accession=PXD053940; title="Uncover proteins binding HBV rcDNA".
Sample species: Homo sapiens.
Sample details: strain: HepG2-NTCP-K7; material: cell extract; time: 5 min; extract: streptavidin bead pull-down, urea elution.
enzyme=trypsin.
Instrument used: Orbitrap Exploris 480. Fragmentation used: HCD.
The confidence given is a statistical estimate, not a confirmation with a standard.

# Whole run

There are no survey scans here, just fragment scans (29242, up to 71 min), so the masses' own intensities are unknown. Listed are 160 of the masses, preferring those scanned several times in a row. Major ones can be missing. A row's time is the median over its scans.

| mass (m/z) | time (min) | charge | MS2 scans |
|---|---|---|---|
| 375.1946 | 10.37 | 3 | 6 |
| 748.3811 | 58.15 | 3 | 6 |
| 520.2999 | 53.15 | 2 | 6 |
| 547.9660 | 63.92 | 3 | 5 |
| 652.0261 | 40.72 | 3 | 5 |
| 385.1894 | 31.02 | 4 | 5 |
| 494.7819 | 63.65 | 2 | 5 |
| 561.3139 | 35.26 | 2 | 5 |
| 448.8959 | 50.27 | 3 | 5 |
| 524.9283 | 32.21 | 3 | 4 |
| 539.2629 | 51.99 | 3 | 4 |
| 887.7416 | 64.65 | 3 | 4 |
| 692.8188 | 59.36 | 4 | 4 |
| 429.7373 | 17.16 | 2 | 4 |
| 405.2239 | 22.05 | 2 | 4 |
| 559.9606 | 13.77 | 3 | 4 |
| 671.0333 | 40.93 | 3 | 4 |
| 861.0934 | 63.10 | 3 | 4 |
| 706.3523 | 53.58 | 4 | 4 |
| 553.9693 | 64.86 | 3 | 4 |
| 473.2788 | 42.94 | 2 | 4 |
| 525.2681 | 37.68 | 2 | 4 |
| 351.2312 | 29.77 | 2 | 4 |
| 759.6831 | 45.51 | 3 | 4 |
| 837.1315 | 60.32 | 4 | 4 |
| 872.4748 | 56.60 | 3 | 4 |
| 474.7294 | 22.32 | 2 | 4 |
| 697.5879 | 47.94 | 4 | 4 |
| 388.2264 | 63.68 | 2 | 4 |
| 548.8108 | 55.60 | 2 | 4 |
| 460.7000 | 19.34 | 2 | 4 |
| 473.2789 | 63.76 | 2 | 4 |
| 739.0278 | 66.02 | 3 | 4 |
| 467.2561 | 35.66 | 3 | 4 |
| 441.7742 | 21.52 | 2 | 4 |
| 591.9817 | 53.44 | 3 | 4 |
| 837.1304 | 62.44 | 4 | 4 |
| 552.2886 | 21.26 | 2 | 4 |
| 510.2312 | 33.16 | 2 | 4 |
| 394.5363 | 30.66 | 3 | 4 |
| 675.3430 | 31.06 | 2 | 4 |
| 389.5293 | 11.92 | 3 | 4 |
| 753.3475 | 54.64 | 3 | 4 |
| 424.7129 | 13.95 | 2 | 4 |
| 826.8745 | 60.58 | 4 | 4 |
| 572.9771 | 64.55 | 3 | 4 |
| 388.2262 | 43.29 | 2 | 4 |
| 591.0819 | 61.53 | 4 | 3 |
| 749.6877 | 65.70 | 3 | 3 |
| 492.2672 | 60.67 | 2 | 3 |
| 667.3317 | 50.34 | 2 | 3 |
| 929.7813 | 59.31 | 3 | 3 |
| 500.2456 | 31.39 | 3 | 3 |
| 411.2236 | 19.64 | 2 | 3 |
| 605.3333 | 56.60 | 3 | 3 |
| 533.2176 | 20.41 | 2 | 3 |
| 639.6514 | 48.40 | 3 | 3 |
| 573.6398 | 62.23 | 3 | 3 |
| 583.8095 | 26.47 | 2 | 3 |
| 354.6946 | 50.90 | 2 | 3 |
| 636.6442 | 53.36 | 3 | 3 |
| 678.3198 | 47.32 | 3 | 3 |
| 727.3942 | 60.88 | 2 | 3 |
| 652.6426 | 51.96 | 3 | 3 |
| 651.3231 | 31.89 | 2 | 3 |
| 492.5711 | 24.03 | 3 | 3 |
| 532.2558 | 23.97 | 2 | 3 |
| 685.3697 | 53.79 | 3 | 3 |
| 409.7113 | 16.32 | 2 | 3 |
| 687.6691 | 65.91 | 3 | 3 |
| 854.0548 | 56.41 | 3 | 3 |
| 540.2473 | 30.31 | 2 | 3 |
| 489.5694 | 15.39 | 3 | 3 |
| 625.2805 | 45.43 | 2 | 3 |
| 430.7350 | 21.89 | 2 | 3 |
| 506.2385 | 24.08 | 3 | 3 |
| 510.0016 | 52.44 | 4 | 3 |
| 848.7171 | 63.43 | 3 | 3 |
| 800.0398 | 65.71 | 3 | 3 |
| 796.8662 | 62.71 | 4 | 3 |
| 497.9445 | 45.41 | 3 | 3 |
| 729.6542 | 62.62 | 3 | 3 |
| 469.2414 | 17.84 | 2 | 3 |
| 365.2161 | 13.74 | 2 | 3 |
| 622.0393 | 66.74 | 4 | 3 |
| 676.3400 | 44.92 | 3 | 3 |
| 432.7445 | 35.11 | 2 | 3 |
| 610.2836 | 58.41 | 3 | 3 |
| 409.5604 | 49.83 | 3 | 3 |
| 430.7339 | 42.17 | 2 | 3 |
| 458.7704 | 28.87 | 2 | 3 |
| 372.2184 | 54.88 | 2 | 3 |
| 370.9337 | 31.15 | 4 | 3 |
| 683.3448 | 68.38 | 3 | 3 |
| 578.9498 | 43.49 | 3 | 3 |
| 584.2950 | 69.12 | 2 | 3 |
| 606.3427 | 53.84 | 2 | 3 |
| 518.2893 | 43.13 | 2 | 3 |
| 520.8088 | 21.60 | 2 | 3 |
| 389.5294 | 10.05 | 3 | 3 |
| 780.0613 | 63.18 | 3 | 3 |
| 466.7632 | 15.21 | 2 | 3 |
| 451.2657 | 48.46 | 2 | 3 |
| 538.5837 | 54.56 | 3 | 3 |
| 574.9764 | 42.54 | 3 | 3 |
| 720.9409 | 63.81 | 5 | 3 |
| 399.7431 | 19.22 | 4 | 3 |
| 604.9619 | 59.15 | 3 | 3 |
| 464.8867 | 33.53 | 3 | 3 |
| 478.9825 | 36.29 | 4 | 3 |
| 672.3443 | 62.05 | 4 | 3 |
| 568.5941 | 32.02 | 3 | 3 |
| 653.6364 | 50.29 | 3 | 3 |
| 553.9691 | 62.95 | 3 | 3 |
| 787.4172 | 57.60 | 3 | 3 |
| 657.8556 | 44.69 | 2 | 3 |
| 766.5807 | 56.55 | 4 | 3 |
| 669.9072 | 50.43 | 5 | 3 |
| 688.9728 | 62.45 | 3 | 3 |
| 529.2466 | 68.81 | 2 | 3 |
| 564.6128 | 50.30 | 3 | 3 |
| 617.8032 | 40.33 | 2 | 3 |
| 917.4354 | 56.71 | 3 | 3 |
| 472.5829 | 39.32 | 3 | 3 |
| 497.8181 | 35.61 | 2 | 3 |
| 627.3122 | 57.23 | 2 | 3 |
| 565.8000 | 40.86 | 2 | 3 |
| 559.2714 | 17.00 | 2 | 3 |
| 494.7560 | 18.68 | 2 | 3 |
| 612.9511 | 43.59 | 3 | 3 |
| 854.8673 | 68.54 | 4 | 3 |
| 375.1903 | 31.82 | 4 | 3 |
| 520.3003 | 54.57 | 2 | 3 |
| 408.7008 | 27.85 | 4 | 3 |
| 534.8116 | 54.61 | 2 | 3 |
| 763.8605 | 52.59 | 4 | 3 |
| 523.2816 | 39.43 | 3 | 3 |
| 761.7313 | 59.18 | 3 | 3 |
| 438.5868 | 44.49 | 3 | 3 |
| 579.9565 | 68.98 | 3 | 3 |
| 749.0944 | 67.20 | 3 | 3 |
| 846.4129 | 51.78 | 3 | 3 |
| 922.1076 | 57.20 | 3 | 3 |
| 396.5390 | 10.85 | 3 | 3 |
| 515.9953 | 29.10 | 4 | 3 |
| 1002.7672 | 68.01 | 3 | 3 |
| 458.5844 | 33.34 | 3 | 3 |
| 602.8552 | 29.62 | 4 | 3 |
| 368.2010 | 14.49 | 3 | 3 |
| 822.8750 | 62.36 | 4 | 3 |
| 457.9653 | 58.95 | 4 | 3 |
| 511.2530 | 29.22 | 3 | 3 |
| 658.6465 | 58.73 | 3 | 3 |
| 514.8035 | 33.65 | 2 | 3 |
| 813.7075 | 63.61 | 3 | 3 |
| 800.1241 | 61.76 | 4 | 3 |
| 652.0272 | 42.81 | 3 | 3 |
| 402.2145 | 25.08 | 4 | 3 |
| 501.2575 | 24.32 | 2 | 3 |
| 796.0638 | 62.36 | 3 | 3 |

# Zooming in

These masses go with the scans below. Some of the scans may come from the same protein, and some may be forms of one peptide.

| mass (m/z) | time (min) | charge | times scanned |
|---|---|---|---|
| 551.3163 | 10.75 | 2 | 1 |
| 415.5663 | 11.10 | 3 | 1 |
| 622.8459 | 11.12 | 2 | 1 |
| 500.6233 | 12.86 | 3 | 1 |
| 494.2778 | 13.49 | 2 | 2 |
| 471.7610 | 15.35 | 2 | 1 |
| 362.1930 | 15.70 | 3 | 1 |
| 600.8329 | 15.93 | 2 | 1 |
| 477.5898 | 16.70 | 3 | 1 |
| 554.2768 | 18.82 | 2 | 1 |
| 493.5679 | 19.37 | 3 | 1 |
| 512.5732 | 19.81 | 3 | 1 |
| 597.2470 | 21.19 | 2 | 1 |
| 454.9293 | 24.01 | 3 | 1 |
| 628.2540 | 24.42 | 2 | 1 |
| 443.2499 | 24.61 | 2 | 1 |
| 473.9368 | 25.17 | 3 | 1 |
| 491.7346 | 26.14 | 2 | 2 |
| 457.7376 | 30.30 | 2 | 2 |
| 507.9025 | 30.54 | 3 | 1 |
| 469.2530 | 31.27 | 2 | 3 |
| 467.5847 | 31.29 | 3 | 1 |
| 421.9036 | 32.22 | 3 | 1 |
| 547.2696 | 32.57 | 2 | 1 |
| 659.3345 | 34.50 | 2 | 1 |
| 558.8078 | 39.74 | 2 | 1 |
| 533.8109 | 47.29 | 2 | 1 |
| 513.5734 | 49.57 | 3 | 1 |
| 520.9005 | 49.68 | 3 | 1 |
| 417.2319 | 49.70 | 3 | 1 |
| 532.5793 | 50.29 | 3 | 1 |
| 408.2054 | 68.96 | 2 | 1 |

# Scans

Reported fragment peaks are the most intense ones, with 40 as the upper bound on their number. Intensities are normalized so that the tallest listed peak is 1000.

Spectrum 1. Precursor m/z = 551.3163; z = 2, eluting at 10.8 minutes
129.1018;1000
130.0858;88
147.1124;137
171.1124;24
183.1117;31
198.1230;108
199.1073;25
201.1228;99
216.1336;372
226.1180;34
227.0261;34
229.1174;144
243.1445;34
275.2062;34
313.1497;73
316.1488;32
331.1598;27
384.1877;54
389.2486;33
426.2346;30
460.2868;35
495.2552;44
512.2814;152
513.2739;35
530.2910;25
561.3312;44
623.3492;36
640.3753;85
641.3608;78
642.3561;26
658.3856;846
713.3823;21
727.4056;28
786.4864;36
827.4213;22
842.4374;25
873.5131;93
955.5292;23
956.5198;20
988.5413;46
Explained peaks: 147.11 [y1 +K]; 275.21 [y2 +K]; 389.25 [y3 +N]; 460.29 [y4 +A]; 561.33 [y5 +T]; 658.39 [y6 +P]; 786.49 [y7 +K]; 873.51 [y8 +S]; 988.54 [y9 +D]; 229.12 [b2 +LD]; 316.15 [b3 +S]; 713.38 [b7]; 827.42 [b8 +N]; 955.53 [b9 +K]; 129.10 [y1-18]; 130.09 [y1-17]; 640.38 [y6-18]; 641.36 [y6-17]; 426.23 [b4-18]; 201.12 [a2]; 171.11 [int. PT-28]; 198.12 [int. SK-18]; 199.11 [int. PT]; 216.13 [int. SK]; 243.14 [int. NK]; 313.15 [int. DSK-18]; 331.16 [int. DSK]; 384.19 [int. PTAN]; 512.28 [int. PTANK]
Shortlist: {"LDSKPTANKK": "very high, 99%"}
Source protein: Coronin-1C (CORO1C, Q9ULV4)

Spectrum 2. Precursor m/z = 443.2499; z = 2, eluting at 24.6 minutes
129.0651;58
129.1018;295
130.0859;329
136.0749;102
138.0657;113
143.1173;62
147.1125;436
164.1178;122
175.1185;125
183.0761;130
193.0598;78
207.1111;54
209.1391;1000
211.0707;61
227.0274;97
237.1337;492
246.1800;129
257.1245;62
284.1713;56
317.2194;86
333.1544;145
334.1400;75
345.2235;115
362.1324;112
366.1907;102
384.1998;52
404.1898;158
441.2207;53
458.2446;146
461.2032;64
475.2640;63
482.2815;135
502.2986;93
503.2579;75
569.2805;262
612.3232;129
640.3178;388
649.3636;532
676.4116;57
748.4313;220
Explained peaks: 147.11 [y1 +K]; 246.18 [y2 +V]; 317.22 [y3 +A]; 502.30 [y5 +GQ]; 649.36 [y6 +F]; 748.43 [y7 +V]; 237.13 [b2 +HV]; 384.20 [b3 +F]; 441.22 [b4 +G]; 569.28 [b5 +Q]; 640.32 [b6 +A]; 129.10 [y1-18]; 130.09 [y1-17]; 366.19 [b3-18]; 209.14 [a2]; 612.32 [a6]; 257.12 [int. GQA]; 333.15 [int. FGQ]; 404.19 [int. FGQA]
Shortlist: {"HVFGQAVK": "very high, 99%"}
Source protein: Coronin-1C (CORO1C, Q9ULV4)

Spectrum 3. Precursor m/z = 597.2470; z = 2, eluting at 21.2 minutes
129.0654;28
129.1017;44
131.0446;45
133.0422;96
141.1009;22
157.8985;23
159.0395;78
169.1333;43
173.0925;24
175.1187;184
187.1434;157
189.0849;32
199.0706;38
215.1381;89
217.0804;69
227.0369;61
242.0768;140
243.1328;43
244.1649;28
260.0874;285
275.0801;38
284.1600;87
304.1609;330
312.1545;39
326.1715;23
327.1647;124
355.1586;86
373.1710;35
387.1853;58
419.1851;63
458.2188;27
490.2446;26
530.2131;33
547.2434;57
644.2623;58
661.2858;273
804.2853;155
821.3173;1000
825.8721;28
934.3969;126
Explained peaks: 175.12 [y1 +R]; 304.16 [y2 +E]; 419.19 [y3 +D]; 547.24 [y4 +Q]; 661.29 [y5 +N]; 821.32 [y6 +C[+57.0215]]; 934.40 [y7 +I]; 159.04 [b1 +[+43.0058]-D]; 260.09 [b2 +T]; 373.17 [b3 +I]; 530.21 [y4-17]; 644.26 [y5-17]; 804.29 [y6-17]; 242.08 [b2-18]; 355.16 [b3-18]; 131.04 [a1]; 187.14 [int. TI-28]; 215.14 [int. TI]; 275.08 [int. C[+57.0215]N]; 133.04 [Imm-C(cam)]
Shortlist: {"[+43.0058]-DTIC[+57.0215]NQDER": "high, 90%"}
Source protein: Coronin-1C (CORO1C, Q9ULV4)

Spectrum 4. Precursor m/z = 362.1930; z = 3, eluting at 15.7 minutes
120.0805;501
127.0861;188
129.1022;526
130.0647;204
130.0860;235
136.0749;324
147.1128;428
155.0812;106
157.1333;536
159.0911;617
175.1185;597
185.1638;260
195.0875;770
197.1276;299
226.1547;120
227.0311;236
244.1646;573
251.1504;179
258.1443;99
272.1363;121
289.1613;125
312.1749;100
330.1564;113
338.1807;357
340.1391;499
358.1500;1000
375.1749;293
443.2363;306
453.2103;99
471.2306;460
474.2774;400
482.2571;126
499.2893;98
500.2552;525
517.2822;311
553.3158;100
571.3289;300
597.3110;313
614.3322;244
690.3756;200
Explained peaks: 175.12 [y1 +R]; 289.16 [y2 +N]; 517.28 [y4 +GK[+43.0058]]; 614.33 [y5 +P]; 195.09 [b2 +HG]; 358.15 [b3 +Y]; 471.23 [b4 +I]; 272.14 [y2-17]; 443.24 [y3-17]; 500.26 [y4-17]; 597.31 [y5-17]; 340.14 [b3-18]; 330.16 [a3]; 127.09 [int. PG-28]; 155.08 [int. PG]; 136.07 [Imm-Y]
Shortlist: {"HGYIPGK[+43.0058]NR": "high, 90%"}
Source protein: Coronin-1C (CORO1C, Q9ULV4)

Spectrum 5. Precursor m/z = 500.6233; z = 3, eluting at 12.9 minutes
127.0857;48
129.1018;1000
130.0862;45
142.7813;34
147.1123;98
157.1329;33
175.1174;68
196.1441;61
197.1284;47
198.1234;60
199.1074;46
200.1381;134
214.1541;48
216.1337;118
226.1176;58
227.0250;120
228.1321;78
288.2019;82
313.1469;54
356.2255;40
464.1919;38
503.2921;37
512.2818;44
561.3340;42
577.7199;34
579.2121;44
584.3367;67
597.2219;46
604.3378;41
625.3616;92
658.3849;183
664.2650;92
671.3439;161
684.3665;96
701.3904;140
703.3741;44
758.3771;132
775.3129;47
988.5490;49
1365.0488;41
Explained peaks: 147.11 [y1 +K]; 503.29 [y4 +ANK[+43.0058]]; 604.34 [y5 +T]; 701.39 [y6 +P]; 356.23 [b3 +KNI]; 584.34 [b5 +LD]; 129.10 [y1-18]; 130.09 [y1-17]; 684.37 [y6-17]; 226.12 [b2-17]
Shortlist: {"KNILDSKPTANK[+43.0058]K": "high, 85%"}
Source protein: Coronin-1C (CORO1C, Q9ULV4)

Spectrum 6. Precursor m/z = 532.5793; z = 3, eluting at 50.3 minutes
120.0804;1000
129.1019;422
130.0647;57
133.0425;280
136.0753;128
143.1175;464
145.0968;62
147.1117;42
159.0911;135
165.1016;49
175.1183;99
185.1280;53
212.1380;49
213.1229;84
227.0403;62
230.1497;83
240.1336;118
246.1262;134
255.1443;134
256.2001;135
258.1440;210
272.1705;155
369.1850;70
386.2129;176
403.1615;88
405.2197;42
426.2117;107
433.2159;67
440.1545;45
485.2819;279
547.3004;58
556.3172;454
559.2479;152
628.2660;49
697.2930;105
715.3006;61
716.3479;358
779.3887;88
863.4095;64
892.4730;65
Explained peaks: 175.12 [y1 +R]; 272.17 [y2 +P]; 386.21 [y3 +N]; 485.28 [y4 +V]; 556.32 [y5 +A]; 716.35 [y6 +C[+57.0215]]; 863.41 [y7 +F]; 258.14 [b2 +[+57.0215]-VT]; 559.25 [b4 +WD]; 255.14 [y2-17]; 369.19 [y3-17]; 240.13 [b2-18]; 426.21 [b3-18]; 628.27 [b5-18]; 715.30 [b6-18]; 129.10 [a1]; 230.15 [a2]; 403.16 [int. TWD]; 120.08 [Imm-F]; 133.04 [Imm-C(cam)]; 159.09 [Imm-W]
Shortlist: {"[+57.0215]-VTWDSSFC[+57.0215]AVNPR": "moderate, 75%"}
Source protein: Coronin-1C (CORO1C, Q9ULV4), if the peptide is right

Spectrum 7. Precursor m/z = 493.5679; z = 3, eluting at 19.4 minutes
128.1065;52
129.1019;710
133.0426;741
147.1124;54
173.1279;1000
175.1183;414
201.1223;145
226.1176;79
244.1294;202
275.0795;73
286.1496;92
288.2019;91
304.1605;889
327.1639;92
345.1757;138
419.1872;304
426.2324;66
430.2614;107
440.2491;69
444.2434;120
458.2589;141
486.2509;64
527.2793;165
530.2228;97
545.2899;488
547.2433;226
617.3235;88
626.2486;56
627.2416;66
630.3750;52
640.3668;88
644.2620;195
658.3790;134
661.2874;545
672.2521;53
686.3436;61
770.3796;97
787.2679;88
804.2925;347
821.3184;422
Relative to scan 3, the neutral mass is about 285.20 Da heavier. The peaks in common include scan 3's y1, y2, y3, y4, y5 and y6. Shifted by that mass: that scan's b1 to 444.24 (b4 here), b2 to 545.29 (b5 here), b3 to 658.38 (b6 here).
Explained peaks: 175.12 [y1 +R]; 304.16 [y2 +E]; 419.19 [y3 +D]; 547.24 [y4 +Q]; 661.29 [y5 +N]; 821.32 [y6 +C[+57.0215]]; 201.12 [b2 +SI]; 444.24 [b4 +KD]; 545.29 [b5 +T]; 658.38 [b6 +I]; 286.15 [y2-18]; 530.22 [y4-17]; 644.26 [y5-17]; 804.29 [y6-17]; 426.23 [b4-18]; 527.28 [b5-18]; 640.37 [b6-18]; 173.13 [a2]; 244.13 [int. KD]; 275.08 [int. C[+57.0215]N]; 327.16 [int. KDT-18]; 345.18 [int. KDT]; 458.26 [int. IKDT]; 133.04 [Imm-C(cam)]
Shortlist: {"SIKDTIC[+57.0215]NQDER": "very high, 99%"}
Source protein: Coronin-1C (CORO1C, Q9ULV4)

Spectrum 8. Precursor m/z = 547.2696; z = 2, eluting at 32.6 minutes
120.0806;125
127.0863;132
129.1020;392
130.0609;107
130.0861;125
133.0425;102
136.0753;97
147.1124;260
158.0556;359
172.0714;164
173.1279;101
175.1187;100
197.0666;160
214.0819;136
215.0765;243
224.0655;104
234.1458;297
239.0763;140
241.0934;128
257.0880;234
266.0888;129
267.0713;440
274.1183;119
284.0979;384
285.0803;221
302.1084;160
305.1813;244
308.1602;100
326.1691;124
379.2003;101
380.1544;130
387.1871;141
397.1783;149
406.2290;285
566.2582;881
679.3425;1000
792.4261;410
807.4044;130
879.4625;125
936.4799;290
Explained peaks: 147.11 [y1 +K]; 234.15 [y2 +S]; 305.18 [y3 +A]; 406.23 [y4 +T]; 566.26 [y5 +C[+57.0215]]; 679.34 [y6 +I]; 792.43 [y7 +L]; 879.46 [y8 +S]; 936.48 [y9 +G]; 158.06 [b1 +[+43.0058]-N]; 215.08 [b2 +G]; 302.11 [b3 +S]; 129.10 [y1-18]; 130.09 [y1-17]; 197.07 [b2-18]; 284.10 [b3-18]; 285.08 [b3-17]; 397.18 [b4-18]; 130.06 [a1]; 133.04 [Imm-C(cam)]
Shortlist: {"[+43.0058]-NGSLIC[+57.0215]TASK": "high, 90%"}
Source protein: Coronin-1C (CORO1C, Q9ULV4)

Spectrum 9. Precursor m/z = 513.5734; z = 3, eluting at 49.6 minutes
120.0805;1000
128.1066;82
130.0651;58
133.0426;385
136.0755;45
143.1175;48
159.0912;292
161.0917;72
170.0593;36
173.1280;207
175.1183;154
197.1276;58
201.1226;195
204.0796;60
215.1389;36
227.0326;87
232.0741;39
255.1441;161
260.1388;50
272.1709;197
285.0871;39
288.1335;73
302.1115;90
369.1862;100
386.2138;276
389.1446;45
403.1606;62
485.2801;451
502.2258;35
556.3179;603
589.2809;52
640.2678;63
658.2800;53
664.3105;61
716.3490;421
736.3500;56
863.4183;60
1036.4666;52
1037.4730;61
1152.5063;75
Explained peaks: 175.12 [y1 +R]; 272.17 [y2 +P]; 386.21 [y3 +N]; 485.28 [y4 +V]; 556.32 [y5 +A]; 716.35 [y6 +C[+57.0215]]; 863.42 [y7 +F]; 1037.47 [y9 +SS]; 1152.51 [y10 +D]; 201.12 [b2 +VT]; 502.23 [b4 +WD]; 255.14 [y2-17]; 658.28 [b6-18]; 173.13 [a2]; 204.08 [int. C[+57.0215]A-28]; 232.07 [int. C[+57.0215]A]; 260.14 [int. TW-28]; 288.13 [int. TW]; 302.11 [int. WD]; 389.14 [int. WDS]; 403.16 [int. TWD]; 120.08 [Imm-F]; 133.04 [Imm-C(cam)]; 159.09 [Imm-W]
Shortlist: {"VTWDSSFC[+57.0215]AVNPR": "very high, 99%"}
Source protein: Coronin-1C (CORO1C, Q9ULV4)

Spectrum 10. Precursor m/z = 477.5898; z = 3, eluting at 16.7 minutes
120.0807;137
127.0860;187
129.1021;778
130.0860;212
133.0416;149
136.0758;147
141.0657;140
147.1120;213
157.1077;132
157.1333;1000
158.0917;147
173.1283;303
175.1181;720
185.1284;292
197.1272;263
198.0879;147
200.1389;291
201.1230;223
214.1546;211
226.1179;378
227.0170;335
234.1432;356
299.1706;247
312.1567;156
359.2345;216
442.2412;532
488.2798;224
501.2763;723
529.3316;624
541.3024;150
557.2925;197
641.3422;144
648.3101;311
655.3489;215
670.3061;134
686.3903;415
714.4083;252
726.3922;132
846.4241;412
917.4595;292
Explained peaks: 175.12 [y1 +R]; 359.23 [y3 +IA]; 488.28 [y4 +E]; 648.31 [y5 +C[+57.0215]]; 442.24 [b4]; 541.30 [b5 +V]; 655.35 [b6 +N]; 157.11 [y1-18]; 158.09 [y1-17]; 133.04 [Imm-C(cam)]
Shortlist: {"RGLDVNKC[+57.0215]EIAR": "very high, 99%"}
Source protein: Coronin-1C (CORO1C, Q9ULV4)

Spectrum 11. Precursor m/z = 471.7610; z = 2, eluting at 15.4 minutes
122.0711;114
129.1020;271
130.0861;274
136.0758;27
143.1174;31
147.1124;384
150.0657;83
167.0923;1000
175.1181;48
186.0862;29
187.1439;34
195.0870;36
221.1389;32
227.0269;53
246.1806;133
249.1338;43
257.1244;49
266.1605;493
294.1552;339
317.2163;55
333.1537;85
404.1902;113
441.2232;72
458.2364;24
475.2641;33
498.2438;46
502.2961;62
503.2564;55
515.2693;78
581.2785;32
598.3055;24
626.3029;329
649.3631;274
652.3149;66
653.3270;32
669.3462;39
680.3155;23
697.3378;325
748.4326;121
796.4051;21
Against scan 2, the neutral mass is about 57.02 Da heavier. The peaks in common include scan 2's y1, y2, y3, y5, y6 and y7. Moved by the same mass: scan 2's b2 to 294.16, b3 to 441.22, b4 to 498.24, b5 to 626.30, b6 to 697.34.
Explained peaks: 147.11 [y1 +K]; 246.18 [y2 +V]; 317.22 [y3 +A]; 502.30 [y5 +GQ]; 649.36 [y6 +F]; 748.43 [y7 +V]; 195.09 [b1 +[+57.0215]-H]; 294.16 [b2 +V]; 441.22 [b3 +F]; 498.24 [b4 +G]; 626.30 [b5 +Q]; 697.34 [b6 +A]; 796.41 [b7 +V]; 129.10 [y1-18]; 130.09 [y1-17]; 680.32 [b6-17]; 167.09 [a1]; 266.16 [a2]; 598.31 [a5]; 669.35 [a6]; 186.09 [int. GQ]; 257.12 [int. GQA]; 333.15 [int. FGQ]; 404.19 [int. FGQA]
Shortlist: {"[+57.0215]-HVFGQAVK": "moderate, 70%", "H[+57.0215]VFGQAVK": "very low, 20%"}
Source protein: Coronin-1C (CORO1C, Q9ULV4)

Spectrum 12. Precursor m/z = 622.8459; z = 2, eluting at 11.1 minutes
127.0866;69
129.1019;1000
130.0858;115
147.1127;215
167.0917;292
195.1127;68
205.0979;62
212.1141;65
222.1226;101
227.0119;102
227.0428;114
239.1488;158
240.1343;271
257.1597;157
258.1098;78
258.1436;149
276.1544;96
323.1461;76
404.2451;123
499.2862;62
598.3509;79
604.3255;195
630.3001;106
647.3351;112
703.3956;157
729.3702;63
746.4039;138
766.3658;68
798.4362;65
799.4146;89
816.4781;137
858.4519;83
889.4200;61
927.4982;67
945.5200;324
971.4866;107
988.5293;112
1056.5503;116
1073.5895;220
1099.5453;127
Explained peaks: 147.11 [y1 +K]; 276.15 [y2 +E]; 647.34 [y5 +AEK[+43.0058]]; 746.40 [y6 +V]; 988.53 [y8 +EI]; 257.16 [b2 +KQ]; 499.29 [b4 +EI]; 598.35 [b5 +V]; 798.44 [b7 +AE]; 129.10 [y1-18]; 130.09 [y1-17]; 258.14 [y2-18]; 729.37 [y6-17]; 239.15 [b2-18]; 240.13 [b2-17]
Shortlist: {"KQEIVAEK[+43.0058]EK": "high, 85%"}
Source protein: Coronin-1C (CORO1C, Q9ULV4)

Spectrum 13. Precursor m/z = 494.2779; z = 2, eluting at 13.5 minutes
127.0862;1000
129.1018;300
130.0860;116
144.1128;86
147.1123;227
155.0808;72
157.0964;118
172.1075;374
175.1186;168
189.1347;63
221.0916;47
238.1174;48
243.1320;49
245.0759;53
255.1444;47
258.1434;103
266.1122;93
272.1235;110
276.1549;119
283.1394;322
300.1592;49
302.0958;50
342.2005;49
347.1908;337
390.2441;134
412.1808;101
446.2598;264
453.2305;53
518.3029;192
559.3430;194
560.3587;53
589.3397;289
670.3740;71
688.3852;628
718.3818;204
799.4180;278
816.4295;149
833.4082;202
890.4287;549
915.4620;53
Explained peaks: 147.11 [y1 +K]; 276.15 [y2 +E]; 347.19 [y3 +A]; 446.26 [y4 +V]; 559.34 [y5 +I]; 688.39 [y6 +E]; 172.11 [b1 +[+43.0058]-K]; 129.10 [y1-18]; 130.09 [y1-17]; 258.14 [y2-18]; 670.37 [y6-18]; 799.42 [y7-17]; 283.14 [b2-17]; 412.18 [b3-17]; 144.11 [a1]; 243.13 [int. EI]; 342.20 [int. EIV]
Shortlist: {"[+43.0058]-KQEIVAEK": "high, 85%", "K[+43.0058]QEIVAEK": "very low, 5%"}
Source protein: Coronin-1C (CORO1C, Q9ULV4)

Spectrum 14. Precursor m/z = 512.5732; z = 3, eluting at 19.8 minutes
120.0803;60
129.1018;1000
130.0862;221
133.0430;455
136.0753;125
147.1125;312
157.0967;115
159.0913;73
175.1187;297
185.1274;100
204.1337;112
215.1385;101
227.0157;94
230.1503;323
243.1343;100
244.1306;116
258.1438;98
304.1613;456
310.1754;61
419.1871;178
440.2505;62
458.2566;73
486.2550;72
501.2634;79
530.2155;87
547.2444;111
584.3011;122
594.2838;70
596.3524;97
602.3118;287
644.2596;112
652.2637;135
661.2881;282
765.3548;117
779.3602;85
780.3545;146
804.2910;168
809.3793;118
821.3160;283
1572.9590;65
Compared with scan 7, the neutral mass is about 57.02 Da heavier. The peaks in common include scan 7's y1, y2, y3, y4, y5 and y6. Moved by the same mass: that scan's b2 to 258.14, b4 to 501.26, b5 to 602.31.
Explained peaks: 175.12 [y1 +R]; 304.16 [y2 +E]; 419.19 [y3 +D]; 547.24 [y4 +Q]; 661.29 [y5 +N]; 821.32 [y6 +C[+57.0215]]; 258.14 [b2 +[+57.0215]-SI]; 501.26 [b4 +KD]; 602.31 [b5 +T]; 530.22 [y4-17]; 644.26 [y5-17]; 804.29 [y6-17]; 584.30 [b5-18]; 230.15 [a2]; 215.14 [int. TI]; 244.13 [int. KD]; 458.26 [int. IKDT]; 133.04 [Imm-C(cam)]
Shortlist: {"[+57.0215]-SIKDTIC[+57.0215]NQDER": "moderate, 70%"}
Source protein: Coronin-1C (CORO1C, Q9ULV4), if the peptide is right

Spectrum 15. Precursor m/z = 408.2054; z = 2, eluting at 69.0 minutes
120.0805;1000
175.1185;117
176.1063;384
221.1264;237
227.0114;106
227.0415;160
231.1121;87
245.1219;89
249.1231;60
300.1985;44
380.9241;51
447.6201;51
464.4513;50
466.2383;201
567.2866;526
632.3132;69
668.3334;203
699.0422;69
Explained peaks: 175.12 [y1 +R]; 466.24 [y4 +GFS]; 567.29 [y5 +T]; 668.33 [y6 +T]; 249.12 [b2 +FT]; 245.12 [y2-17]; 231.11 [b2-18]; 221.13 [a2]; 120.08 [Imm-F]
Shortlist: {"FTTGFSR": "very high, 99%"}
Source protein: Coronin-1C (CORO1C, Q9ULV4) (or a close relative)

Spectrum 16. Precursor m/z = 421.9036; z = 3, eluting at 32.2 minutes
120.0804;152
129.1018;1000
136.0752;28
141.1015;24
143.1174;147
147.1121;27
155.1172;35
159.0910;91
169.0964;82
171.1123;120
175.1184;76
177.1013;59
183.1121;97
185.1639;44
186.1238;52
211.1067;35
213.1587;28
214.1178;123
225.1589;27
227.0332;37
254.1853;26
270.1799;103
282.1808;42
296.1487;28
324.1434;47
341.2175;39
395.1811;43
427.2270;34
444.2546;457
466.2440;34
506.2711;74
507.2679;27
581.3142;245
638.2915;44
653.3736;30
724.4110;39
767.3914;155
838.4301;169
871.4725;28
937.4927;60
Explained peaks: 175.12 [y1 +R]; 444.25 [y4 +PTA]; 581.31 [y5 +H]; 767.39 [y6 +W]; 838.43 [y7 +A]; 937.49 [y8 +V]; 214.12 [b2 +[+57.0215]-VG]; 427.23 [y4-17]; 129.10 [a1]; 186.12 [a2]; 143.12 [int. GI-28]; 171.11 [int. GI]; 185.16 [int. IV-28]; 213.16 [int. IV]; 270.18 [int. GIV]; 296.15 [int. WH-28]; 324.14 [int. WH]; 341.22 [int. GIVA]; 395.18 [int. AWH]; 159.09 [Imm-W]
Shortlist: {"[+57.0215]-VGIVAWHPTAR": "moderate, 70%"}
Source protein: Coronin-1C (CORO1C, Q9ULV4), if the peptide is right

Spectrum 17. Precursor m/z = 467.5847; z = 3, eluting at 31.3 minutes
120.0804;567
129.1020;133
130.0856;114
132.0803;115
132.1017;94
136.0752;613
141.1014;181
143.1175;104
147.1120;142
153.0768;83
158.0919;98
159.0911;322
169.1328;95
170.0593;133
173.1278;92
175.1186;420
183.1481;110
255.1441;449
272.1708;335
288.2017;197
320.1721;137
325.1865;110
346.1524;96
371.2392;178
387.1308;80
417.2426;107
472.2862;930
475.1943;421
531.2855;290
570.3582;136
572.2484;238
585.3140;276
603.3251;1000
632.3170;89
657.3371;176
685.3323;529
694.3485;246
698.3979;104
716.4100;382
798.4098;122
Explained peaks: 175.12 [y1 +R]; 272.17 [y2 +P]; 371.24 [y3 +V]; 472.29 [y4 +T]; 603.33 [y5 +M]; 716.41 [y6 +I]; 346.15 [b2 +[+57.0215]-KC[+57.0215]]; 475.19 [b3 +E]; 572.25 [b4 +P]; 685.33 [b5 +I]; 798.41 [b6 +I]; 158.09 [y1-17]; 255.14 [y2-17]; 585.31 [y5-18]; 698.40 [y6-18]; 657.34 [a5]; 387.13 [int. C[+57.0215]EP]
Shortlist: {"[+57.0215]-KC[+57.0215]EPIIMTVPR": "moderate, 80%", "K[+57.0215]C[+57.0215]EPIIMTVPR": "very low, 5%"}
Source protein: Coronin-1C (CORO1C, Q9ULV4) (or a close relative)

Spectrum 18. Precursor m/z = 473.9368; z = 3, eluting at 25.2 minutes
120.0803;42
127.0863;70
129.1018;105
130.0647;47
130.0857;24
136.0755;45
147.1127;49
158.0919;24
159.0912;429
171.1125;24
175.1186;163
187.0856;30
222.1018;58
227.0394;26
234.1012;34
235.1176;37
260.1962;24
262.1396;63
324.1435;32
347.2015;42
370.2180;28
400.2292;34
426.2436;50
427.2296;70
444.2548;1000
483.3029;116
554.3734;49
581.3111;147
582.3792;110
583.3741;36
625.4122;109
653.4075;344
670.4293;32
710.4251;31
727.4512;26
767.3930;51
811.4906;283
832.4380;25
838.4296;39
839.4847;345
Explained peaks: 175.12 [y1 +R]; 347.20 [y3 +TA]; 444.25 [y4 +P]; 581.31 [y5 +H]; 767.39 [y6 +W]; 838.43 [y7 +A]; 370.22 [b3 +[+57.0215]-RVG]; 483.30 [b4 +I]; 653.41 [b6 +VA]; 839.48 [b7 +W]; 158.09 [y1-17]; 426.24 [y4-18]; 427.23 [y4-17]; 625.41 [a6]; 811.49 [a7]; 171.11 [int. GI]; 235.12 [int. HP]; 324.14 [int. WH]; 159.09 [Imm-W]
Shortlist: {"[+57.0215]-RVGIVAWHPTAR": "moderate, 65%"}
Source protein: Coronin-1C (CORO1C, Q9ULV4), if the peptide is right

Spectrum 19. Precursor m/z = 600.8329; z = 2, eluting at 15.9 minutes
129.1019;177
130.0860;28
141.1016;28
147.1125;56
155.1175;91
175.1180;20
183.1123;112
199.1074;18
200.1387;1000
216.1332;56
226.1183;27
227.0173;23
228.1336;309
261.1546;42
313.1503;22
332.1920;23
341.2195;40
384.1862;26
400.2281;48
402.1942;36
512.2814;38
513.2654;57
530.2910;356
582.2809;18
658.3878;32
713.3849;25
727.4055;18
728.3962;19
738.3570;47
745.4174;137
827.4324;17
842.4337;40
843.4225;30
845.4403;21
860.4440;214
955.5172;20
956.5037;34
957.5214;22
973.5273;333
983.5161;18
Explained peaks: 147.11 [y1 +K]; 261.15 [y2 +N]; 332.19 [y3 +A]; 530.29 [y5 +PT]; 658.39 [y6 +K]; 745.42 [y7 +S]; 860.44 [y8 +D]; 973.53 [y9 +L]; 228.13 [b2 +NI]; 341.22 [b3 +L]; 129.10 [y1-18]; 130.09 [y1-17]; 512.28 [y5-18]; 513.27 [y5-17]; 727.41 [y7-18]; 728.40 [y7-17]; 842.43 [y8-18]; 843.42 [y8-17]; 955.52 [y9-18]; 956.50 [y9-17]; 200.14 [a2]; 199.11 [int. PT]; 216.13 [int. SK]; 384.19 [int. PTAN]
Shortlist: {"NILDSKPTANK": "very high, 99%"}
Source protein: Coronin-1C (CORO1C, Q9ULV4)

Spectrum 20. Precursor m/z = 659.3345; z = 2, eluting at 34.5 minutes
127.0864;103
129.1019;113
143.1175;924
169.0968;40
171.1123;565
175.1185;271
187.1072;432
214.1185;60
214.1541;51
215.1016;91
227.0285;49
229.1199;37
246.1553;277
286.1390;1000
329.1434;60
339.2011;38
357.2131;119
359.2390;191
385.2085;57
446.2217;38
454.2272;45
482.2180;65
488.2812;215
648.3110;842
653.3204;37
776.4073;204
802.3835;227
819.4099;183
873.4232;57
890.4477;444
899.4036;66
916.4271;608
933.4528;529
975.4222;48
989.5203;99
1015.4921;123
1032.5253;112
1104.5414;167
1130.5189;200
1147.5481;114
Against scan 10, this peptide measures about 113.09 Da lighter. The peaks in common include scan 10's y1, y3, y4 and y5.
Explained peaks: 175.12 [y1 +R]; 246.16 [y2 +A]; 359.24 [y3 +I]; 488.28 [y4 +E]; 648.31 [y5 +C[+57.0215]]; 819.41 [y6 +K[+43.0058]]; 933.45 [y7 +N]; 1032.53 [y8 +V]; 1147.55 [y9 +D]; 171.11 [b2 +GL]; 286.14 [b3 +D]; 385.21 [b4 +V]; 802.38 [y6-17]; 916.43 [y7-17]; 1015.49 [y8-17]; 1130.52 [y9-17]; 482.22 [b5-17]; 653.32 [b6-17]; 143.12 [a2]; 357.21 [a4]; 187.11 [int. DV-28]; 214.12 [int. VN]; 215.10 [int. DV]; 229.12 [int. LD]; 329.14 [int. DVN]
Shortlist: {"GLDVNK[+43.0058]C[+57.0215]EIAR": "high, 90%"}
Source protein: Coronin-1C (CORO1C, Q9ULV4)

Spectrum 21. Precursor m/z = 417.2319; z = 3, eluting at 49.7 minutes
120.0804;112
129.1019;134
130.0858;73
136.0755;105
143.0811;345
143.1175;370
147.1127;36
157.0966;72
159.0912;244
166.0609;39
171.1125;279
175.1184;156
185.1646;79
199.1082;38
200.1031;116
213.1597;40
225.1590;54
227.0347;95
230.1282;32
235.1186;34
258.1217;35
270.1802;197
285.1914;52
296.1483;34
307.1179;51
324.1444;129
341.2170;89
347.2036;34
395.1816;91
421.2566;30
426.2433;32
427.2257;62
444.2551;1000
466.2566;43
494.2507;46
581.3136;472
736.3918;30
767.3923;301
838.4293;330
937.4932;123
Explained peaks: 175.12 [y1 +R]; 347.20 [y3 +TA]; 444.26 [y4 +P]; 581.31 [y5 +H]; 767.39 [y6 +W]; 838.43 [y7 +A]; 937.49 [y8 +V]; 143.08 [b1 +[+43.0058]-V]; 200.10 [b2 +G]; 426.24 [y4-18]; 427.23 [y4-17]; 285.19 [a3]; 143.12 [int. GI-28]; 171.11 [int. GI]; 185.16 [int. IV-28]; 199.11 [int. PT]; 213.16 [int. IV]; 230.13 [int. AW-28]; 235.12 [int. HP]; 258.12 [int. AW]; 270.18 [int. GIV]; 296.15 [int. WH-28]; 324.14 [int. WH]; 341.22 [int. GIVA]; 395.18 [int. AWH]; 494.25 [int. VAWH]; 159.09 [Imm-W]
Shortlist: {"[+43.0058]-VGIVAWHPTAR": "moderate, 80%"}
Source protein: Coronin-1C (CORO1C, Q9ULV4), if the peptide is right

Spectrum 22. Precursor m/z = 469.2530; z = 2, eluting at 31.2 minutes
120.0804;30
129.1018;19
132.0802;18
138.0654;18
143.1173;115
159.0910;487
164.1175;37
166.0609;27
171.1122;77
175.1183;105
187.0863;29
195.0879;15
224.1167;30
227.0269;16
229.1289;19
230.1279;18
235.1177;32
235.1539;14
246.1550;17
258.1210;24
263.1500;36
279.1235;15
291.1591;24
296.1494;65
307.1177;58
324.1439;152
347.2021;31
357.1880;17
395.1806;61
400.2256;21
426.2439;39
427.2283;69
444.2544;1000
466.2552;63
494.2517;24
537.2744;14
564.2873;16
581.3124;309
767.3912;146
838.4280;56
Explained peaks: 175.12 [y1 +R]; 246.16 [y2 +A]; 347.20 [y3 +T]; 444.25 [y4 +P]; 581.31 [y5 +H]; 291.16 [y5^2]; 767.39 [y6 +W]; 838.43 [y7 +A]; 171.11 [b2 +VA]; 357.19 [b3 +W]; 494.25 [b4 +H]; 229.13 [y2-17]; 426.24 [y4-18]; 427.23 [y4-17]; 564.29 [y5-17]; 143.12 [a2]; 466.26 [a4]; 230.13 [int. AW-28]; 235.12 [int. HP]; 258.12 [int. AW]; 296.15 [int. WH-28]; 324.14 [int. WH]; 395.18 [int. AWH]; 159.09 [Imm-W]
Shortlist: {"VAWHPTAR": "very high, 99%"}
Source protein: Coronin-1C (CORO1C, Q9ULV4)

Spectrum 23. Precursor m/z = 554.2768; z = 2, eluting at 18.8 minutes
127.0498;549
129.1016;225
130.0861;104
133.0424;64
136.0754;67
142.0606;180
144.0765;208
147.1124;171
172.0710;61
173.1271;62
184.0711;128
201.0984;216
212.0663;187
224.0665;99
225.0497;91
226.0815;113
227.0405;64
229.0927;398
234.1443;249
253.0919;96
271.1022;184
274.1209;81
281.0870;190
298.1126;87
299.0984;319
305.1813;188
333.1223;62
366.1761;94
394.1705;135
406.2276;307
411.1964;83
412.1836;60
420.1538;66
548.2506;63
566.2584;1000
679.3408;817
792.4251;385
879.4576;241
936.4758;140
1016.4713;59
Relative to scan 8, the neutral mass is about 14.01 Da heavier. Shared peaks include that scan's y2, y3, y4, y5, y6, y7, y8 and y9. Shifted by that mass: that scan's b1 to 172.07, b2 to 229.09.
Explained peaks: 147.11 [y1 +K]; 234.14 [y2 +S]; 305.18 [y3 +A]; 406.23 [y4 +T]; 566.26 [y5 +C[+57.0215]]; 679.34 [y6 +I]; 792.43 [y7 +L]; 879.46 [y8 +S]; 936.48 [y9 +G]; 172.07 [b1 +[+57.0215]-N]; 229.09 [b2 +G]; 129.10 [y1-18]; 130.09 [y1-17]; 548.25 [y5-18]; 212.07 [b2-17]; 298.11 [b3-18]; 299.10 [b3-17]; 411.20 [b4-18]; 412.18 [b4-17]; 144.08 [a1]; 201.10 [a2]; 274.12 [int. IC[+57.0215]]; 333.12 [int. C[+57.0215]TA]; 420.15 [int. C[+57.0215]TAS]; 133.04 [Imm-C(cam)]
Shortlist: {"[+57.0215]-NGSLIC[+57.0215]TASK": "moderate, 80%"}
Source protein: Coronin-1C (CORO1C, Q9ULV4), if the peptide is right

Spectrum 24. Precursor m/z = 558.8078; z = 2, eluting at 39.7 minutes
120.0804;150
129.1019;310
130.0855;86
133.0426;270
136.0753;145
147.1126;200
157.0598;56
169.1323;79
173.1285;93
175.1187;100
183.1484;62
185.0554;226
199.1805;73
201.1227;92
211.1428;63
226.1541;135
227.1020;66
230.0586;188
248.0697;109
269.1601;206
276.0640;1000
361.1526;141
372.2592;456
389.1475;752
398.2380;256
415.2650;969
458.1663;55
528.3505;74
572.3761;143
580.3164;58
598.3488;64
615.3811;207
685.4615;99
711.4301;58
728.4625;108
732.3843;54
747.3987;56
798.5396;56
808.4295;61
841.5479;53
Explained peaks: 147.11 [y1 +K]; 415.27 [y3 +PK[+43.0058]]; 528.35 [y4 +I]; 615.38 [y5 +S]; 728.46 [y6 +I]; 841.55 [y7 +L]; 276.06 [b2 +C[+57.0215]D]; 389.15 [b3 +L]; 129.10 [y1-18]; 130.09 [y1-17]; 398.24 [y3-17]; 598.35 [y5-17]; 133.04 [a1]; 248.07 [a2]; 361.15 [a3]; 173.13 [int. IS-28]; 183.15 [int. IP-28]; 201.12 [int. IS]; 211.14 [int. IP]; 269.16 [int. PK[+43.0058]]
Shortlist: {"C[+57.0215]DLISIPK[+43.0058]K": "high, 90%"}
Source protein: Coronin-1C (CORO1C, Q9ULV4)

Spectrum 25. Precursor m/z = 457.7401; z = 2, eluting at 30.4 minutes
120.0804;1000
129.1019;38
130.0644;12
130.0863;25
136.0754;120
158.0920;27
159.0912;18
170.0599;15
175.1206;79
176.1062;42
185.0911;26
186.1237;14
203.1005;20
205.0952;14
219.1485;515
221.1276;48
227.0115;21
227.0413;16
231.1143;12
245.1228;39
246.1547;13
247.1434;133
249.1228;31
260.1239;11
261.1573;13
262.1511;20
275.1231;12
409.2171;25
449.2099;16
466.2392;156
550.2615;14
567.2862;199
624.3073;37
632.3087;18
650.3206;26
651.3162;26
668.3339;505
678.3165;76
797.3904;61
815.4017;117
Relative to scan 15, this peptide measures about 99.07 Da heavier. Recurring here: that scan's y1, y4, y5 and y6.
Explained peaks: 175.12 [y1 +R]; 262.15 [y2 +S]; 409.22 [y3 +F]; 466.24 [y4 +G]; 567.29 [y5 +T]; 668.33 [y6 +T]; 815.40 [y7 +F]; 247.14 [b2 +VF]; 158.09 [y1-17]; 245.12 [y2-17]; 449.21 [y4-17]; 550.26 [y5-17]; 650.32 [y6-18]; 797.39 [y7-18]; 219.15 [a2]; 185.09 [int. TT-18]; 203.10 [int. TT]; 205.10 [int. GF]; 221.13 [int. FT-28]; 231.11 [int. FT-18]; 249.12 [int. FT]; 260.12 [int. TTG]; 120.08 [Imm-F]
Shortlist: {"VFTTGFSR": "very high, 99%"}
Source protein: Coronin-1C (CORO1C, Q9ULV4) (or a close relative)

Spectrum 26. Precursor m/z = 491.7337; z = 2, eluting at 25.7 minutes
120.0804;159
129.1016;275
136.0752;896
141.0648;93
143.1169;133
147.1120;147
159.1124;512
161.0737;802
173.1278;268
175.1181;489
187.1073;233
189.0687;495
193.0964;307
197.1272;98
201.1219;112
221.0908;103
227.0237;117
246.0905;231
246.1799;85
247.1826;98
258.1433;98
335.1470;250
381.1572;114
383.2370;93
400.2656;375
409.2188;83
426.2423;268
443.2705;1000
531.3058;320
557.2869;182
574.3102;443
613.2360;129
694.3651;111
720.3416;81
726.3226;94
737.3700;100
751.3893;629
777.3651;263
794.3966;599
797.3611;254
Explained peaks: 175.12 [y1 +R]; 443.27 [y3 +PK[+43.0058]]; 574.31 [y4 +M]; 737.37 [y5 +Y]; 794.40 [y6 +G]; 189.07 [b2 +GM]; 246.09 [b3 +G]; 426.24 [y3-17]; 557.29 [y4-17]; 720.34 [y5-17]; 777.37 [y6-17]; 161.07 [a2]; 193.10 [int. GY-28]; 221.09 [int. GY]; 136.08 [Imm-Y]
Shortlist: {"GMGYMPK[+43.0058]R": "high, 90%"}
Source protein: Coronin-1C (CORO1C, Q9ULV4) (or a close relative)

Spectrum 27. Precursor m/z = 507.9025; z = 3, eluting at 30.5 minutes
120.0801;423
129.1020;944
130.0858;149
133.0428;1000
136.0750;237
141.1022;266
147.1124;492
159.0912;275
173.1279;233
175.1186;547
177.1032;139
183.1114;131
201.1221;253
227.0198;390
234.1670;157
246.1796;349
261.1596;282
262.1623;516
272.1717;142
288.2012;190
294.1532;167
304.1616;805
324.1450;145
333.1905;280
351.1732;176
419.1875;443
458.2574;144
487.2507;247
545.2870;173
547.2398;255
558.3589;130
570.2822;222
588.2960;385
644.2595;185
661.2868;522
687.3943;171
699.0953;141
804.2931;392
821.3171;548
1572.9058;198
Explained peaks: 175.12 [y1 +R]; 304.16 [y2 +E]; 419.19 [y3 +D]; 547.24 [y4 +Q]; 661.29 [y5 +N]; 821.32 [y6 +C[+57.0215]]; 201.12 [b2 +SI]; 487.25 [b4 +K[+43.0058]D]; 588.30 [b5 +T]; 644.26 [y5-17]; 804.29 [y6-17]; 183.11 [b2-18]; 570.28 [b5-18]; 173.13 [a2]; 133.04 [Imm-C(cam)]
Shortlist: {"SIK[+43.0058]DTIC[+57.0215]NQDER": "low, 40%", "[+43.0058]-SIKDTIC[+57.0215]NQDER": "low, 40%"}
Source protein: Coronin-1C (CORO1C, Q9ULV4)

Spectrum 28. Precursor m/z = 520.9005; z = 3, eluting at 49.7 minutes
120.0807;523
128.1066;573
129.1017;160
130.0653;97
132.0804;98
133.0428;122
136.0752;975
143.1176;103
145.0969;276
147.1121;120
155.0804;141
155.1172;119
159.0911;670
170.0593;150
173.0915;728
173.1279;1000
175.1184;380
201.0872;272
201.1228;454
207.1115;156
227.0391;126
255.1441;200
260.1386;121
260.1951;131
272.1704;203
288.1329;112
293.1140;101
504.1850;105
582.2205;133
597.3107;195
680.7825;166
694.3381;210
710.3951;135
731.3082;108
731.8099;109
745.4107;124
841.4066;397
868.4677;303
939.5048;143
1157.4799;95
Explained peaks: 175.12 [y1 +R]; 272.17 [y2 +P]; 680.78 [y11^2]; 731.31 [y12^2 +T]; 201.12 [b2 +VT]; 255.14 [y2-17]; 1157.48 [b10-18]; 173.13 [a2]; 120.08 [Imm-F]; 133.04 [Imm-C(cam)]; 159.09 [Imm-W]; 731.81 [y12^2 13C]
Shortlist: {"VTWDSSFC[+57.0215]AVNPR, carrying a sodium ion in place of a proton (+21.982 Da) at an undetermined site": "low, 40%"}
Source protein: Coronin-1C (CORO1C, Q9ULV4), if the peptide is right

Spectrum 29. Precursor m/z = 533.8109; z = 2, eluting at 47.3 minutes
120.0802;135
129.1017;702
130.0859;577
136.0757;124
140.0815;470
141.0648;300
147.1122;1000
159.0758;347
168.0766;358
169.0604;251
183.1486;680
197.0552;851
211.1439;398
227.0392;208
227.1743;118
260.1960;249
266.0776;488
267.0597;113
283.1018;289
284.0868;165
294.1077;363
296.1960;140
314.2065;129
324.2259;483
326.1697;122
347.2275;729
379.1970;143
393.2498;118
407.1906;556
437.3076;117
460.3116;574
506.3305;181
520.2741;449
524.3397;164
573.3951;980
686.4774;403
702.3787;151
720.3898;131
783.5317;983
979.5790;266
Explained peaks: 147.11 [y1 +K]; 260.20 [y2 +L]; 347.23 [y3 +S]; 460.31 [y4 +I]; 573.40 [y5 +L]; 686.48 [y6 +I]; 783.53 [y7 +P]; 169.06 [b2 +N[-17.0265]A]; 284.09 [b3 +D]; 720.39 [b7]; 129.10 [y1-18]; 130.09 [y1-17]; 266.08 [b3-18]; 267.06 [b3-17]; 702.38 [b7-18]; 141.06 [a2]; 183.15 [int. PI-28]; 211.14 [int. PI]; 227.17 [int. IL]; 296.20 [int. LIS-18]; 314.21 [int. LIS]; 324.23 [int. PIL]; 326.17 [int. DPI]; 437.31 [int. PILI]; 524.34 [int. PILIS]
Shortlist: {"N[-17.0265]ADPILISLK": "moderate, 75%"}
Source protein: Coronin-1C (CORO1C, Q9ULV4), if the peptide is right

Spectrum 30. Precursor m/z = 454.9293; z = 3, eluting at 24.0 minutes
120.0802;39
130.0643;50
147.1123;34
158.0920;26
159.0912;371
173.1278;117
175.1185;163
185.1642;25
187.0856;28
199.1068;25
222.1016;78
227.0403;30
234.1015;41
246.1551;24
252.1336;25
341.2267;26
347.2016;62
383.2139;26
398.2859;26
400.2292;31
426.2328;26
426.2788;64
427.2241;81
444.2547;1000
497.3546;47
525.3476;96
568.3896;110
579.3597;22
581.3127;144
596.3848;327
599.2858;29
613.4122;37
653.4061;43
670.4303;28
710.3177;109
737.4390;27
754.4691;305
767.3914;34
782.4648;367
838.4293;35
Compared with scan 22, this peptide measures about 425.27 Da heavier. The peaks in common include that scan's y1, y2, y3, y4, y5, y6 and y7. Shifted by that mass: scan 22's b2 to 596.38 (b6 here), b3 to 782.46 (b7 here).
Explained peaks: 175.12 [y1 +R]; 246.16 [y2 +A]; 347.20 [y3 +T]; 444.25 [y4 +P]; 581.31 [y5 +H]; 767.39 [y6 +W]; 838.43 [y7 +A]; 426.28 [b4]; 525.35 [b5 +V]; 596.38 [b6 +A]; 782.46 [b7 +W]; 158.09 [y1-17]; 427.22 [y4-17]; 120.08 [b2-17^2]; 579.36 [b6-17]; 398.29 [a4]; 497.35 [a5]; 568.39 [a6]; 754.47 [a7]; 199.11 [int. PT]; 159.09 [Imm-W]
Shortlist: {"RVGIVAWHPTAR": "very high, 99%"}
Source protein: Coronin-1C (CORO1C, Q9ULV4)

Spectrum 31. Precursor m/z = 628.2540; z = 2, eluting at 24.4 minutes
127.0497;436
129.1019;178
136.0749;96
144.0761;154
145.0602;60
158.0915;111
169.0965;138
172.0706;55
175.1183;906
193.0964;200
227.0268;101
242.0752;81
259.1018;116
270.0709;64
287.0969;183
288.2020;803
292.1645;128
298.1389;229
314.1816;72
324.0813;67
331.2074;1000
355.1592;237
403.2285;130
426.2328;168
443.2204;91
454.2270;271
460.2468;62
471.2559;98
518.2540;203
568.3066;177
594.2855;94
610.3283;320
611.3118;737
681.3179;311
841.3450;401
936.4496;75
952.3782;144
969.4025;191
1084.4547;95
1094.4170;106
Explained peaks: 175.12 [y1 +R]; 288.20 [y2 +I]; 403.23 [y3 +D]; 518.25 [y4 +D]; 681.32 [y5 +Y]; 841.35 [y6 +C[+57.0215]]; 969.40 [y7 +Q]; 172.07 [b1 +[+57.0215]-N]; 287.10 [b2 +D]; 158.09 [y1-17]; 952.38 [y7-17]; 270.07 [b2-17]; 144.08 [a1]; 259.10 [a2]; 136.07 [Imm-Y]
Shortlist: {"[+57.0215]-NDQC[+57.0215]YDDIR": "high, 85%"}
Source protein: Coronin-1C (CORO1C, Q9ULV4)

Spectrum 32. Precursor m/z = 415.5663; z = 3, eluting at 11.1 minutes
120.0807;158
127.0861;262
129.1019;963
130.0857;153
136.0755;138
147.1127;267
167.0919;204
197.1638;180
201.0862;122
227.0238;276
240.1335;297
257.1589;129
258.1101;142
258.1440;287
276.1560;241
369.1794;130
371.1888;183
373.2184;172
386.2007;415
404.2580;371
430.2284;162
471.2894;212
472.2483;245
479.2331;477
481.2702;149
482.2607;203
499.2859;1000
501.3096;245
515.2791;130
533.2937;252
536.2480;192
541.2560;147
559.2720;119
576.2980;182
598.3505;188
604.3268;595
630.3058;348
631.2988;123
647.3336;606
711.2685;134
The same neutral mass as scan 12, in a different charge state and at about the same time. The peaks in common include that scan's b2, b4, b5, y1, y2 and y5.
Explained peaks: 147.11 [y1 +K]; 276.16 [y2 +E]; 576.30 [y4 +EK[+43.0058]]; 647.33 [y5 +A]; 257.16 [b2 +KQ]; 386.20 [b3 +E]; 499.29 [b4 +I]; 598.35 [b5 +V]; 129.10 [y1-18]; 130.09 [y1-17]; 258.14 [y2-18]; 430.23 [y3-17]; 559.27 [y4-17]; 630.31 [y5-17]; 240.13 [b2-17]; 120.08 [b2-18^2]; 369.18 [b3-17]; 481.27 [b4-18]; 482.26 [b4-17]; 471.29 [a4]; 201.09 [int. AE]; 258.11 [int. QE]; 371.19 [int. QEI]
Shortlist: {"KQEIVAEK[+43.0058]EK": "high, 90%"}
Source protein: Coronin-1C (CORO1C, Q9ULV4)

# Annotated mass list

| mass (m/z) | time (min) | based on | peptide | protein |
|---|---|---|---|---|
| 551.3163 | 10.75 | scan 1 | LDSKPTANKK | CORO1C |
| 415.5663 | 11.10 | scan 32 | KQEIVAEK[+43.0058]EK | CORO1C |
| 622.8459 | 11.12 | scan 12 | KQEIVAEK[+43.0058]EK | CORO1C |
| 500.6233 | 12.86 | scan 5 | KNILDSKPTANK[+43.0058]K | CORO1C |
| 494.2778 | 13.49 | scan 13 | [+43.0058]-KQEIVAEK (site uncertain) | CORO1C |
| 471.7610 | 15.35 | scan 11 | [+57.0215]-HVFGQAVK (site uncertain) | CORO1C |
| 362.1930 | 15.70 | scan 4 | HGYIPGK[+43.0058]NR | CORO1C |
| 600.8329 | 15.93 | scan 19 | NILDSKPTANK | CORO1C |
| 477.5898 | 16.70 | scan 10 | RGLDVNKC[+57.0215]EIAR | CORO1C |
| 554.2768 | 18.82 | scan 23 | [+57.0215]-NGSLIC[+57.0215]TASK (uncertain) | CORO1C, if the peptide is right |
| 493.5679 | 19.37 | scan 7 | SIKDTIC[+57.0215]NQDER | CORO1C |
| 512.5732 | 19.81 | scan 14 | [+57.0215]-SIKDTIC[+57.0215]NQDER (uncertain) | CORO1C, if the peptide is right |
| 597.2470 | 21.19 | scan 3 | [+43.0058]-DTIC[+57.0215]NQDER | CORO1C |
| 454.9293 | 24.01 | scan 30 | RVGIVAWHPTAR | CORO1C |
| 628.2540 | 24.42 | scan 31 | [+57.0215]-NDQC[+57.0215]YDDIR | CORO1C |
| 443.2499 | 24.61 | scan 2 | HVFGQAVK | CORO1C |
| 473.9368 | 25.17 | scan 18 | [+57.0215]-RVGIVAWHPTAR (uncertain) | CORO1C, if the peptide is right |
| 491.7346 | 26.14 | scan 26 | GMGYMPK[+43.0058]R | CORO1C (or a close relative) |
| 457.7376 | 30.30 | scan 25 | VFTTGFSR | CORO1C (or a close relative) |
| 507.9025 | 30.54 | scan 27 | SIK[+43.0058]DTIC[+57.0215]NQDER (site uncertain) | CORO1C |
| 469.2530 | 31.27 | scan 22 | VAWHPTAR | CORO1C |
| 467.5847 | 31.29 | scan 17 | [+57.0215]-KC[+57.0215]EPIIMTVPR (site uncertain) | CORO1C (or a close relative) |
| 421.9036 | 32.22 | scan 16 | [+57.0215]-VGIVAWHPTAR (uncertain) | CORO1C, if the peptide is right |
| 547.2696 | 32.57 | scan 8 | [+43.0058]-NGSLIC[+57.0215]TASK | CORO1C |
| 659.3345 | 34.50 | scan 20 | GLDVNK[+43.0058]C[+57.0215]EIAR | CORO1C |
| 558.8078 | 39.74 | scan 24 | C[+57.0215]DLISIPK[+43.0058]K | CORO1C |
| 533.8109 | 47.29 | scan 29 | N[-17.0265]ADPILISLK (uncertain) | CORO1C, if the peptide is right |
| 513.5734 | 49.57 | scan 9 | VTWDSSFC[+57.0215]AVNPR | CORO1C |
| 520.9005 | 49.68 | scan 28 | VTWDSSFC[+57.0215]AVNPR and a sodium ion in place of a proton (+21.982 Da), position not fixed by the fragments (only a guess) | CORO1C, if the peptide is right |
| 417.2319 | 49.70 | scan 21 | [+43.0058]-VGIVAWHPTAR (uncertain) | CORO1C, if the peptide is right |
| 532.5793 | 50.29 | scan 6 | [+57.0215]-VTWDSSFC[+57.0215]AVNPR (uncertain) | CORO1C, if the peptide is right |
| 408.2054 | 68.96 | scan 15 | FTTGFSR | CORO1C (or a close relative) |

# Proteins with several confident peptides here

- Scans 1, 2, 3, 4, 5, 7, 8, 9, 10, 11, 12, 13, 15, 17, 19, 20, 22, 24, 25, 26, 27, 30, 31 and 32: 21 peptides of Coronin-1C (CORO1C, Q9ULV4). These scans cover residues 12-28, 32-44, 132-143, 185-194, 205-214, 232-239, 316-334, 342-352, 392-400, 407-428 and 450-461 of its 474 residues. 4 of the peptides could also come from a close relative. Scans 6, 14, 16, 18, 21, 23, 28 and 29 may belong here too.